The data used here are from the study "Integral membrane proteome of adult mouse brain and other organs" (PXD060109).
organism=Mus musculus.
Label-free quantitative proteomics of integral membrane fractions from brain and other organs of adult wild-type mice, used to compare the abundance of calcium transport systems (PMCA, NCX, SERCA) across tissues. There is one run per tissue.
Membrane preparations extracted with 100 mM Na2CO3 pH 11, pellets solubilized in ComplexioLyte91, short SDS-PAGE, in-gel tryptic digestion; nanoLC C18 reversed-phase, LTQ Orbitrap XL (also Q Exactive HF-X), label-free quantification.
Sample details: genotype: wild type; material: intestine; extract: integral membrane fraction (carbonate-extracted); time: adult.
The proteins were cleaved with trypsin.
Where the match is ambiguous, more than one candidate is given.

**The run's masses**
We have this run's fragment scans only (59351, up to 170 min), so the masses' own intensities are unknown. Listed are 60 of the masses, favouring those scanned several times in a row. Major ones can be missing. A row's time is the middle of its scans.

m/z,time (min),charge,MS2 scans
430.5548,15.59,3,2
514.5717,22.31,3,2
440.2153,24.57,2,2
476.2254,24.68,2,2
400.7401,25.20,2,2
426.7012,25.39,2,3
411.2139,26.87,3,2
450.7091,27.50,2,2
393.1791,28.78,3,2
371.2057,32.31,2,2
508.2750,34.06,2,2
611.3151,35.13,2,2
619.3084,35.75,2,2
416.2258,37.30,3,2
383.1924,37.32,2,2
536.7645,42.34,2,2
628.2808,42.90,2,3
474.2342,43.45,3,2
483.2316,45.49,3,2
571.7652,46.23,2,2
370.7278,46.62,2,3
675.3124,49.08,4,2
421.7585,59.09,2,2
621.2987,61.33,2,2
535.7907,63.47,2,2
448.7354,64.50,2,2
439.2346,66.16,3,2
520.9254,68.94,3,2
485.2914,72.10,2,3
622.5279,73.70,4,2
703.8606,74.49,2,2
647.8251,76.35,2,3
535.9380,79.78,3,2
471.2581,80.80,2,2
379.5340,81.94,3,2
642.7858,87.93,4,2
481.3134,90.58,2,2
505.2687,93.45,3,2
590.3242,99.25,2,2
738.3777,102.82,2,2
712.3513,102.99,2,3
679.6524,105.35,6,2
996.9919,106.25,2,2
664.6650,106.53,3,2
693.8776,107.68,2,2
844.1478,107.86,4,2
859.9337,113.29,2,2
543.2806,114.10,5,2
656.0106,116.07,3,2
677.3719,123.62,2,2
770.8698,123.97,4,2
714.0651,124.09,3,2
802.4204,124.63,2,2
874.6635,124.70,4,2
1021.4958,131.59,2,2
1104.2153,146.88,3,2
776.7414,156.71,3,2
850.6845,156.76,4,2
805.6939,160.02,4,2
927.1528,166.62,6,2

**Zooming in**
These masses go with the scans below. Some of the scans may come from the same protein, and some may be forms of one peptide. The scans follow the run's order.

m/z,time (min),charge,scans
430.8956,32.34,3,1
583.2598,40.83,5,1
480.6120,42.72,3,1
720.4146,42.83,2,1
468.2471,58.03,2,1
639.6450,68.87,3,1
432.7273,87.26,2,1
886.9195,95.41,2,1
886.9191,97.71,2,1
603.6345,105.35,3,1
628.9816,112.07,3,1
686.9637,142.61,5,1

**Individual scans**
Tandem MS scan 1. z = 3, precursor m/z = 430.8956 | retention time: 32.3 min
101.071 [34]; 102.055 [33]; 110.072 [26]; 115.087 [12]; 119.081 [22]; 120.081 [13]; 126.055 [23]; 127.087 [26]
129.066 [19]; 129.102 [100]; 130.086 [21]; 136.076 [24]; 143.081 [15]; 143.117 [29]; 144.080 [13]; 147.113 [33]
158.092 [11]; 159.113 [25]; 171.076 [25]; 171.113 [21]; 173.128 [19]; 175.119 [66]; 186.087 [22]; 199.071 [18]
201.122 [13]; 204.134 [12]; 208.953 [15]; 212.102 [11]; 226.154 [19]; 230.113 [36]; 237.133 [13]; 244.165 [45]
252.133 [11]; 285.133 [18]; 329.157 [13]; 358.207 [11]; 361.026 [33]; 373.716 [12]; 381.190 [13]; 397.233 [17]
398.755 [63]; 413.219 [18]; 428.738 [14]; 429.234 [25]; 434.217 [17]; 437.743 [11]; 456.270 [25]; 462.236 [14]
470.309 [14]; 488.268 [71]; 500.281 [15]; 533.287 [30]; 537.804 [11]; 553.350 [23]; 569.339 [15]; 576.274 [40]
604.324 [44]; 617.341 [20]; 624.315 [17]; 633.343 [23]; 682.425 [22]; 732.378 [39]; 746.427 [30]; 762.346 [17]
Proposed peptide: ESVTQIM[Oxidation]KNPK
Posterior probability: 99%
Annotated peaks:
y1 147.11
y2 244.17
y3 358.21
y5 633.34
y6 746.43
y6²⁺ 373.72
y7²⁺ 437.74
y8²⁺ 488.27
y9²⁺ 537.80
y1-H2O 129.10
y1-NH3 130.09
y2-H2O 226.15
y5-CH4SO 569.34
y6-CH4SO 682.43
y7-NH3²⁺ 429.23
y8-CH4SO²⁺ 456.27
b2-H2O 199.07
a1 102.06
immonium Q 101.07

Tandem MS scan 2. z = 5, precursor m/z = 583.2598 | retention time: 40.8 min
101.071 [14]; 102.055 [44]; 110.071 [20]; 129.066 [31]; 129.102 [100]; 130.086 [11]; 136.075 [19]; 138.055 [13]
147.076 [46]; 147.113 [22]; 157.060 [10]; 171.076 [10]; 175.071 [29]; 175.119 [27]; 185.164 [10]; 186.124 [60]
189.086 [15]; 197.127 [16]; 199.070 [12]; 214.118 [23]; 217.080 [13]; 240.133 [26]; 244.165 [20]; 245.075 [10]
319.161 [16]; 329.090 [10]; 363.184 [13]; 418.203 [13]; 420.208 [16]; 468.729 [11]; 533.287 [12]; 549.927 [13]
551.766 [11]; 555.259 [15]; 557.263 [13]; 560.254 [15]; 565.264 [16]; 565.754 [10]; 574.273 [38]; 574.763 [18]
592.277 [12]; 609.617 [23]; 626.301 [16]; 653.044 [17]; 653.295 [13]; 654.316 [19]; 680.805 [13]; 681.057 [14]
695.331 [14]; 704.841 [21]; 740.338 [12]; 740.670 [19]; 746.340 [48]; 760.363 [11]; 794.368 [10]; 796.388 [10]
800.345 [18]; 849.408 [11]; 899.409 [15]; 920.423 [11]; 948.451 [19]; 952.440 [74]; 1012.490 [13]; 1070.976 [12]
Proposed peptide: SSEDEKPGDESSQQTGHTIVC[Propionamide]AHQDR
Posterior probability: 40%
Annotated peaks:
y1 175.12
y3 418.20
y4 555.26
y5 626.30
y6 800.35
y7 899.41
y8 1012.49
y11²⁺ 654.32
y12²⁺ 704.84
y20³⁺ 746.34
b2 175.07
y13-NH3²⁺ 760.36
b2-H2O 157.06
a2 147.08
immonium Q 101.07
immonium E 102.06
immonium H 110.07

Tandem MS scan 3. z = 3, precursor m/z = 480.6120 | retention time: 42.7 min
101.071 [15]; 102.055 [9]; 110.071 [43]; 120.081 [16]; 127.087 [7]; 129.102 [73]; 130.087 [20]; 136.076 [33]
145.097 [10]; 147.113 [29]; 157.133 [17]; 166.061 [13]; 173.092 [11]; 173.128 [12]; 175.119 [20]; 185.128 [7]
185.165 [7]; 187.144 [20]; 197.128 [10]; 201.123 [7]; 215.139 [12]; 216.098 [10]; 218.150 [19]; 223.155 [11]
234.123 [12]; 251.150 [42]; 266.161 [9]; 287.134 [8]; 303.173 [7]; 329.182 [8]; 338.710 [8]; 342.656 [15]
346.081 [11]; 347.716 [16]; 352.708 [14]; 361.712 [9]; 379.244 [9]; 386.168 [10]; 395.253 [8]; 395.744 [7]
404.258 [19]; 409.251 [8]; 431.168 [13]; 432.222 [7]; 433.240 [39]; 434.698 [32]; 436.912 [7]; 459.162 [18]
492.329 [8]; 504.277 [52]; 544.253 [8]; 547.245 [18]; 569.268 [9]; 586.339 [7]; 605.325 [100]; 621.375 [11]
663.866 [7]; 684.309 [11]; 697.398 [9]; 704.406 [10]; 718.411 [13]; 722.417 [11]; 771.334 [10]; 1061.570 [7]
Proposed peptide: LHKLETLTASQAK
Posterior probability: 99%
Annotated peaks:
y1 147.11
y2 218.15
y4 433.24
y5 504.28
y6 605.33
y7 718.41
y12²⁺ 663.87
b2 251.15
b3 379.24
b4 492.33
b5 621.38
b6 722.42
b6²⁺ 361.71
y1-H2O 129.10
y1-NH3 130.09
y2-NH3 201.12
y3-NH3 329.18
y11-H2O²⁺ 586.34
b6-H2O 704.41
b6-H2O²⁺ 352.71
b7-H2O²⁺ 409.25
a2 223.16
internal-TA-CO 145.10
internal-TA 173.09
internal-TL-CO 187.14
internal-TL-H2O 197.13
internal-TL 215.14
internal-SQ 216.10
internal-HK 266.16
internal-ASQ 287.13
immonium Q 101.07
immonium E 102.06
immonium H 110.07

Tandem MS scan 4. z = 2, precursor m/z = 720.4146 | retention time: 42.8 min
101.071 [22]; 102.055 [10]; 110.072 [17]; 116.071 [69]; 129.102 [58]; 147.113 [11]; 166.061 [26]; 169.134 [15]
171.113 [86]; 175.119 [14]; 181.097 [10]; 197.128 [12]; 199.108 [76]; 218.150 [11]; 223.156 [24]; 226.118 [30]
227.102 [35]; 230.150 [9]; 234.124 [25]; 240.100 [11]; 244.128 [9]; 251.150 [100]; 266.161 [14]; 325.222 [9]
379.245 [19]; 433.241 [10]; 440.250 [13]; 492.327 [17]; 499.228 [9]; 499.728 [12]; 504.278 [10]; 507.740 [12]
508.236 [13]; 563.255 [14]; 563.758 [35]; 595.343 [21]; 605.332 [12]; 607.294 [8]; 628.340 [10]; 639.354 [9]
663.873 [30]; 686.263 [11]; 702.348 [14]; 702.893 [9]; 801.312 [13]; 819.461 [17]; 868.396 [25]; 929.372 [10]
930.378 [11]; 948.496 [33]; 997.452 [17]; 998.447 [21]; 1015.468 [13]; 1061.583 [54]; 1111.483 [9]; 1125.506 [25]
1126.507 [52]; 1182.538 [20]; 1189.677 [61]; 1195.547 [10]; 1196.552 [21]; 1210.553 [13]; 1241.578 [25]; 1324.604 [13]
The same neutral mass as scan 3, at another charge and at about the same time. The peaks in common include that scan's b2, b3, b4, y1, y2, y4, y5 and y12²⁺.
Proposed peptide: LHKLETLTASQAK
Posterior probability: 99%
Annotated peaks:
y1 147.11
y2 218.15
y4 433.24
y5 504.28
y8 819.46
y9 948.50
y10 1061.58
y11 1189.68
y11²⁺ 595.34
y12²⁺ 663.87
b2 251.15
b3 379.25
b4 492.33
y1-H2O 129.10
a2 223.16
immonium Q 101.07
immonium E 102.06
immonium H 110.07

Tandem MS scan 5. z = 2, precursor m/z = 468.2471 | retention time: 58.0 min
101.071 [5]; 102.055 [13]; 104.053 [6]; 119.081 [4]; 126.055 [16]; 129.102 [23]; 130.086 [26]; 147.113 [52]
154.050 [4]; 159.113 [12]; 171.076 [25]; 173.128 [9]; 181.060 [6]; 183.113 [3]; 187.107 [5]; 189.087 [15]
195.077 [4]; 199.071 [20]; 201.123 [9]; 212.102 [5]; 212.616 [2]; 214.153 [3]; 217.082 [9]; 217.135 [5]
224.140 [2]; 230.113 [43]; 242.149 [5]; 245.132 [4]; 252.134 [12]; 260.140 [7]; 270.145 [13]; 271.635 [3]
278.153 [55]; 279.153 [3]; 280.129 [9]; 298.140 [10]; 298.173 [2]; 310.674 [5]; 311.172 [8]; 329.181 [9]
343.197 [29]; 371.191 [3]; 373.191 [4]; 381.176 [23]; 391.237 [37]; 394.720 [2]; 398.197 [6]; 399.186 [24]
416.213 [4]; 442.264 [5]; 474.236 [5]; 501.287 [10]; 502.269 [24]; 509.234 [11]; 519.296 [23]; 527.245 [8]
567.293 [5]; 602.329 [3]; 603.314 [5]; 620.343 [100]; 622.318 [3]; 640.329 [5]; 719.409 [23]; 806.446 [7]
Against scan 1, the neutral mass is about 355.19 Da lighter. The peaks in common include that scan's y1. Shifted by that mass, divided by the ion's charge: scan 1's y5 to 278.15 (y2 here), y6 to 391.24 (y3 here), y8²⁺ to 310.67 (y5²⁺ here).
Proposed peptide: ESVTQIMK
Posterior probability: 99%
Annotated peaks:
y1 147.11
y2 278.15
y3 391.24
y4 519.30
y5 620.34
y5²⁺ 310.67
y6 719.41
y7 806.45
b2 217.08
y1-H2O 129.10
y1-NH3 130.09
y2-H2O 260.14
y4-H2O 501.29
y4-NH3 502.27
y5-H2O 602.33
y5-NH3 603.31
y7-H2O²⁺ 394.72
b2-H2O 199.07
b3-H2O 298.14
b4-H2O 399.19
b5-H2O 527.25
b6-H2O 640.33
a1 102.06
a2 189.09
internal-SV-CO 159.11
internal-VT-CO 173.13
internal-VT-H2O 183.11
internal-SV 187.11
internal-VT 201.12
internal-TQ-H2O 212.10
internal-QI-CO 214.15
internal-IM-CO 217.14
internal-TQ 230.11
internal-QI 242.15
internal-IM 245.13
internal-VTQ-H2O 311.17
internal-VTQ 329.18
internal-TQI 343.20
internal-QIM 373.19
internal-SVTQ 416.21
internal-VTQI 442.26
internal-TQIM 474.24
immonium Q 101.07
immonium M 104.05

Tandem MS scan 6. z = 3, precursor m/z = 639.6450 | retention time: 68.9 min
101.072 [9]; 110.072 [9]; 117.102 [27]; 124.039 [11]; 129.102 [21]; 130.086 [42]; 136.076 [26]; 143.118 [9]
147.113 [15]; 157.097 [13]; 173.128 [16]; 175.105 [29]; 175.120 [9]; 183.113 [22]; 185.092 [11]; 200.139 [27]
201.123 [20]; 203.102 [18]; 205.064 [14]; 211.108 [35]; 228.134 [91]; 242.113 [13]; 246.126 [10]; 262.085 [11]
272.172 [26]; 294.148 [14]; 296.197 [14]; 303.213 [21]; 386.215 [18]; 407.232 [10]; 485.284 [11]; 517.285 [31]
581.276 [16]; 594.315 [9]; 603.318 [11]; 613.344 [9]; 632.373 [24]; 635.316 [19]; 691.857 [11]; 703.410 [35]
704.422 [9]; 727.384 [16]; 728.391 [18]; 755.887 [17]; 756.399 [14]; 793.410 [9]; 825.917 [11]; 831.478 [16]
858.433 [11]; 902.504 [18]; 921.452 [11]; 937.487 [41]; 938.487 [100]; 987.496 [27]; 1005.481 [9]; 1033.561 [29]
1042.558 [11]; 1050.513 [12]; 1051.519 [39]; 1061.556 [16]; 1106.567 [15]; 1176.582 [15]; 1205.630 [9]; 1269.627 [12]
Proposed peptide: TTGM[Oxidation]GAIYGM[Oxidation]AQATIDRK
Posterior probability: 99%
Annotated peaks:
y1 147.11
y2 303.21
y5 632.37
y6 703.41
y7 831.48
y8 902.50
y10 1106.57
y11 1269.63
y11²⁺ 635.32
y12²⁺ 691.86
y13²⁺ 727.38
y14²⁺ 755.89
b2 203.10
y1-H2O 129.10
y1-NH3 130.09
y7-H2O²⁺ 407.23
y10-CH4SO 1042.56
y11-CH4SO 1205.63
y11-CH4SO²⁺ 603.32
b2-H2O 185.09
b3-H2O 242.11
a2 175.11
internal-GM[Oxidation]G 262.09
immonium Q 101.07
immonium Y 136.08

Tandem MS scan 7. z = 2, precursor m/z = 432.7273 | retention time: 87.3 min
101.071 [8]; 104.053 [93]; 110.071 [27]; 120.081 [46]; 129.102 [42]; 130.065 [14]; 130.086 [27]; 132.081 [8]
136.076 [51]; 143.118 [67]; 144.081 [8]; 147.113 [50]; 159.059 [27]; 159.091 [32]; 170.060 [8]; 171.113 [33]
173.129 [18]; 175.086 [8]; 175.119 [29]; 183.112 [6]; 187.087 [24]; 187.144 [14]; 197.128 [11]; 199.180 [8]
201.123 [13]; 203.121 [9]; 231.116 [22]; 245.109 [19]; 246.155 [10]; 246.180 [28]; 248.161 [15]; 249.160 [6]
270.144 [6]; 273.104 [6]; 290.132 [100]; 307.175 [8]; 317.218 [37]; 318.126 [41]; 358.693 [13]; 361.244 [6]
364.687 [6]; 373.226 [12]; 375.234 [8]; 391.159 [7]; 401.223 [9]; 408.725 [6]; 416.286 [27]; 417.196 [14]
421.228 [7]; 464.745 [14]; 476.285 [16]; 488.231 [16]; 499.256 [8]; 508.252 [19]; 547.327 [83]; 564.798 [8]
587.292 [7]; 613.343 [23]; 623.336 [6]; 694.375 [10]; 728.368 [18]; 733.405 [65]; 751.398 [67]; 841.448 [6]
Proposed peptide: MWMVAVK
Posterior probability: 99%
Annotated peaks:
y1 147.11
y2 246.18
y3 317.22
y4 416.29
y5 547.33
y6 733.41
b2 318.13
y1-H2O 129.10
y1-NH3 130.09
y6-NH3²⁺ 358.69
a2 290.13
internal-MV-CO 203.12
internal-MV 231.12
internal-MVAV 401.22
internal-WMV 417.20
internal-WMVA 488.23
immonium M 104.05
immonium W 159.09
Probable co-eluting peptide: GLLSSLDHTSIR (3+), giving b2 171.11, y1 175.12, y3 375.23, y4 476.29, y5 613.34, y6 728.37, y7 841.45

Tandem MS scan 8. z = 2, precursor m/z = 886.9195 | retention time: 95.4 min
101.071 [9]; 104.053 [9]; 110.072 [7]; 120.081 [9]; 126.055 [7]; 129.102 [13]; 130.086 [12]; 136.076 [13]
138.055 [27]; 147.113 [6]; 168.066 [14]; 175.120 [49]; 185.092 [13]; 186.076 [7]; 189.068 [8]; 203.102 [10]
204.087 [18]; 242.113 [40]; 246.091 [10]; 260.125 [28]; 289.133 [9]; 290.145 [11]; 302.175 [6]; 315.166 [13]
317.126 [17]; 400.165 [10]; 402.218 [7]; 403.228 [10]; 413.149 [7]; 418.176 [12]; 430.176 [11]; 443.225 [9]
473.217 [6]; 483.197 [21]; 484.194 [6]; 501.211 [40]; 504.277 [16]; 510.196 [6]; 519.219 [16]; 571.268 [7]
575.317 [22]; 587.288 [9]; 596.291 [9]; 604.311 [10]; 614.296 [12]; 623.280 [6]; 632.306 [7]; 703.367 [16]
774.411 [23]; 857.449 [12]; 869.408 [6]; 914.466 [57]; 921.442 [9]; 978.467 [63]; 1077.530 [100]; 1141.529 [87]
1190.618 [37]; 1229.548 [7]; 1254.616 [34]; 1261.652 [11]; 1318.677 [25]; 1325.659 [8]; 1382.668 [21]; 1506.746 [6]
Proposed peptide: TTGMGAIYGM[Oxidation]AQATIDR
Posterior probability: 99%
Annotated peaks:
y1 175.12
y2 290.15
y3 403.23
y4 504.28
y5 575.32
y6 703.37
y7 774.41
y8 921.44
y9 978.47
y10 1141.53
y10²⁺ 571.27
y11 1254.62
y12 1325.66
y13 1382.67
b2 203.10
b3 260.13
b6 519.22
b7 632.31
y8-CH4SO 857.45
y9-CH4SO 914.47
y10-CH4SO 1077.53
y11-CH4SO 1190.62
y12-CH4SO 1261.65
y13-CH4SO 1318.68
b2-H2O 185.09
b3-H2O 242.11
b5-H2O 430.18
b6-H2O 501.21
b7-H2O 614.30
a7 604.31
internal-GM 189.07
internal-GMG 246.09
internal-GMGA 317.13
internal-M[Oxidation]AQA 418.18
immonium Q 101.07
immonium M 104.05
immonium Y 136.08

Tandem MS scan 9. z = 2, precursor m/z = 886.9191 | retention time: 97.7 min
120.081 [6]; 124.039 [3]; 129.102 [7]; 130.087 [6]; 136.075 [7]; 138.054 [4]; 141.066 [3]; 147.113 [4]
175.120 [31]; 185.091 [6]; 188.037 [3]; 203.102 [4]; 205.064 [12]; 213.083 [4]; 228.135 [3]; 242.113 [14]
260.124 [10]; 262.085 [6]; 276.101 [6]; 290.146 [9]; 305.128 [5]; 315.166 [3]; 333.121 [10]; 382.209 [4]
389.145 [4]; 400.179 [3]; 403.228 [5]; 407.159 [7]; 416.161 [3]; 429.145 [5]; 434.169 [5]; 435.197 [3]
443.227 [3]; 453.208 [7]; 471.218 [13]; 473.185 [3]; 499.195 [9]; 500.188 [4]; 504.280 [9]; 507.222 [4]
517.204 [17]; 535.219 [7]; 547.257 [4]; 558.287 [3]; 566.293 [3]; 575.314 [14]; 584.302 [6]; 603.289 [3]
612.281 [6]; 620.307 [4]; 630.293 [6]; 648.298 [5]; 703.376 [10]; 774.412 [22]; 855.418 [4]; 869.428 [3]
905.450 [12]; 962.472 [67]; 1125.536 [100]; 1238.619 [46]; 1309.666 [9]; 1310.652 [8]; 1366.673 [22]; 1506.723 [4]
The same precursor as scan 8, but 2 min later. A modification may sit on another residue here, which would move the fragments between the two sites. Recurring here: scan 8's b3, y1, y2, y3, y4, y5, y6 and y7.
Proposed peptide: TTGM[Oxidation]GAIYGMAQATIDR
Posterior probability: 99%
Annotated peaks:
y1 175.12
y2 290.15
y3 403.23
y4 504.28
y5 575.31
y6 703.38
y7 774.41
y8 905.45
y9 962.47
y10 1125.54
y11 1238.62
y12 1309.67
y13 1366.67
b2 203.10
b3 260.12
b4 407.16
b6 535.22
b7 648.30
y5-NH3 558.29
b2-H2O 185.09
b3-H2O 242.11
b4-H2O 389.15
b6-CH4SO 471.22
b6-H2O 517.20
b7-CH4SO 584.30
b7-H2O 630.29
a6 507.22
a7 620.31
internal-GM[Oxidation] 205.06
internal-GM[Oxidation]G 262.09
internal-M[Oxidation]GA 276.10
internal-GM[Oxidation]GA 333.12
immonium Y 136.08

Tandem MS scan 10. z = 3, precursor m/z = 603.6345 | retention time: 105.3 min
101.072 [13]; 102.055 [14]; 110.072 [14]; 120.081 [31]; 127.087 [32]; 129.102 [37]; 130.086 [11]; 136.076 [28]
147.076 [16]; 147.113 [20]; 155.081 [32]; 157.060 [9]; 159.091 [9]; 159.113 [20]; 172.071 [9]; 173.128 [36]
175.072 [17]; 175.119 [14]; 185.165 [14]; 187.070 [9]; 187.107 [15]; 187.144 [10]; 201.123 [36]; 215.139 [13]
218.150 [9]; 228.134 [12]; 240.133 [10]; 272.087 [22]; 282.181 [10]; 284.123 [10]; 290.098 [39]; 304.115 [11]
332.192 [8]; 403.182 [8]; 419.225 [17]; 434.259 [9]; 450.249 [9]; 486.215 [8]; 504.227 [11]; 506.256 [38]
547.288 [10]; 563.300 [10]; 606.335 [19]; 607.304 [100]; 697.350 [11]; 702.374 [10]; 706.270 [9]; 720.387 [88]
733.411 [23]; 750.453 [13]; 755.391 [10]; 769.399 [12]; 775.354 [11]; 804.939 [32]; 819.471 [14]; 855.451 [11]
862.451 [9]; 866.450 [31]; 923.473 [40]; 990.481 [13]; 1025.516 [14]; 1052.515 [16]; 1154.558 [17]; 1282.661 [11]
Proposed peptide: SSDLTSDLGNVLTSSNAK
Posterior probability: 99%
Annotated peaks:
y1 147.11
y2 218.15
y3 332.19
y4 419.23
y5 506.26
y6 607.30
y7 720.39
b2 175.07
b3 290.10
b4 403.18
b5 504.23
y1-H2O 129.10
y1-NH3 130.09
y2-NH3 201.12
y7-H2O 702.37
b2-H2O 157.06
b3-H2O 272.09
b5-H2O 486.22
a2 147.08
internal-TSD 304.12

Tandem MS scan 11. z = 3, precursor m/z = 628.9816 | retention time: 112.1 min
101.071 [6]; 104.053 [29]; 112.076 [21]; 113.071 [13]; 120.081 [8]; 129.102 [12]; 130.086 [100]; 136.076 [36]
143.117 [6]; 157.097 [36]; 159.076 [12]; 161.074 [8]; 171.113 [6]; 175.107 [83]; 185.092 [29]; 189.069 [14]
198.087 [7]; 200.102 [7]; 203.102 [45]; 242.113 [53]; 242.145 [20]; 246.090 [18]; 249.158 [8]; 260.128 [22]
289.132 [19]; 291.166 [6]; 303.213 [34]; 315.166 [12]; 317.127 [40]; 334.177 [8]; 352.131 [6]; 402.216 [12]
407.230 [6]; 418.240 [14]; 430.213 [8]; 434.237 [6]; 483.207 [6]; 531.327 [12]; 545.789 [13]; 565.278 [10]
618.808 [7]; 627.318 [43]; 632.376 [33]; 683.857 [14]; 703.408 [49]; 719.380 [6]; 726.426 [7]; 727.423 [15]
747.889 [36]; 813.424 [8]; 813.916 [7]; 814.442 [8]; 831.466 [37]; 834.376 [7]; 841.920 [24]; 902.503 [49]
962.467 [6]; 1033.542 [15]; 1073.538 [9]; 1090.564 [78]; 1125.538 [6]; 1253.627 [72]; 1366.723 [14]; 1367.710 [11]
Against scan 6, the neutral mass is about 31.99 Da lighter. Recurring here: that scan's b2, y2, y5, y6, y7 and y8.
Proposed peptide: TTGMGAIYGMAQATIDRK
Posterior probability: 99%
Annotated peaks:
y2 303.21
y3 418.24
y4 531.33
y5 632.38
y6 703.41
y7 831.47
y8 902.50
y9 1033.54
y10 1090.56
y10²⁺ 545.79
y11 1253.63
y11²⁺ 627.32
y12 1366.72
y12²⁺ 683.86
y13²⁺ 719.38
y14²⁺ 747.89
y16²⁺ 841.92
b2 203.10
y1-H2O 129.10
y1-NH3 130.09
y7-NH3 814.44
y7-H2O²⁺ 407.23
y10-NH3 1073.54
y11-NH3²⁺ 618.81
b2-H2O 185.09
b3-H2O 242.11
b9-H2O 834.38
a2 175.11
internal-TG 159.08
internal-GM-CO 161.07
internal-GM 189.07
internal-AQ 200.10
internal-GMG 246.09
internal-GMGA 317.13
internal-IYG 334.18
internal-YGM 352.13
immonium Q 101.07
immonium M 104.05
immonium Y 136.08

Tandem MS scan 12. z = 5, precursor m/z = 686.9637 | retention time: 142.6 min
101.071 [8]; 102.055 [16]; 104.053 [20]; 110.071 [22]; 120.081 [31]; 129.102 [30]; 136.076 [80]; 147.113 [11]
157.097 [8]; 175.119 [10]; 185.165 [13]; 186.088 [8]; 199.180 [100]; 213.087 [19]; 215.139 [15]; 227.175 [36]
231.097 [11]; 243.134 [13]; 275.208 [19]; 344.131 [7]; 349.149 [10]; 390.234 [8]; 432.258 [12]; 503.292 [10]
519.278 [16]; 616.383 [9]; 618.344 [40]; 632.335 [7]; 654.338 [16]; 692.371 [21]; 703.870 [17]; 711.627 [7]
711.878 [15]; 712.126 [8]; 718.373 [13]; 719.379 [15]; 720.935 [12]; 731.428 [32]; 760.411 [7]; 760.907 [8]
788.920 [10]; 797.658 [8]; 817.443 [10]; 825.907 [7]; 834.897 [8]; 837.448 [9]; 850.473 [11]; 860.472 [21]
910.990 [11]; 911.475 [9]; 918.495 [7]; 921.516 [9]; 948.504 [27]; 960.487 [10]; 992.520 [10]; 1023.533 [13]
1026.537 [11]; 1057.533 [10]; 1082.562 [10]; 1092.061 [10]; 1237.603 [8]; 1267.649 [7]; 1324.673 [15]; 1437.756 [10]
Proposed peptide: IIETMPMTEKVEELLHVIGPFYEIVEDKK
Posterior probability: 99%
Annotated peaks:
y1 147.11
y2 275.21
y3 390.23
y4 519.28
y5 618.34
y6 731.43
y7 860.47
y8 1023.53
y10 1267.65
y11 1324.67
y12 1437.76
y12²⁺ 719.38
y14²⁺ 837.45
y24³⁺ 948.50
b2 227.18
b19²⁺ 1082.56
y1-H2O 129.10
y13-NH3²⁺ 760.41
a2 199.18
internal-ET-H2O 213.09
internal-IE-CO 215.14
internal-ET 231.10
internal-IE 243.13
immonium E 102.06
immonium M 104.05
immonium H 110.07
immonium F 120.08
immonium Y 136.08
y13-NH3²⁺ iso1 760.91

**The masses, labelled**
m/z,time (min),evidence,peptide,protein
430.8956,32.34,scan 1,ESVTQIM[Oxidation]KNPK,Sgpl1
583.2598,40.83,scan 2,SSEDEKPGDESSQQTGHTIVC[Propionamide]AHQDR (only a guess),"Acbd5, if the peptide is right"
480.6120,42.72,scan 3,LHKLETLTASQAK,Acbd5
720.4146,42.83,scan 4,LHKLETLTASQAK,Acbd5
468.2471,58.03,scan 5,ESVTQIMK,Sgpl1
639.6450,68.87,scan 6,TTGM[Oxidation]GAIYGM[Oxidation]AQATIDRK,Sgpl1
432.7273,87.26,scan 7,MWMVAVK,Acbd5
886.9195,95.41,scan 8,TTGMGAIYGM[Oxidation]AQATIDR,Sgpl1
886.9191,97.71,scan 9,TTGM[Oxidation]GAIYGMAQATIDR,Sgpl1
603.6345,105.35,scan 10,SSDLTSDLGNVLTSSNAK,Acbd5
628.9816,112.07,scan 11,TTGMGAIYGMAQATIDRK,Sgpl1
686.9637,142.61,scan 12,IIETMPMTEKVEELLHVIGPFYEIVEDKK,Acbd5

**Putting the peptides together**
- Scans 1, 5, 6, 8, 9 and 11: 4 peptides of Sphingosine-1-phosphate lyase 1 (Sgpl1, Q8R0X7). These scans cover residues 506-516 and 519-536 of its 568 residues.
- Scans 3, 4, 7, 10 and 12: 4 peptides of Acyl-CoA-binding domain-containing protein 5 (Acbd5, Q5XG73). These scans cover residues 127-155, 159-176, 343-349 and 444-456 of its 508 residues. Scan 2 may belong here too.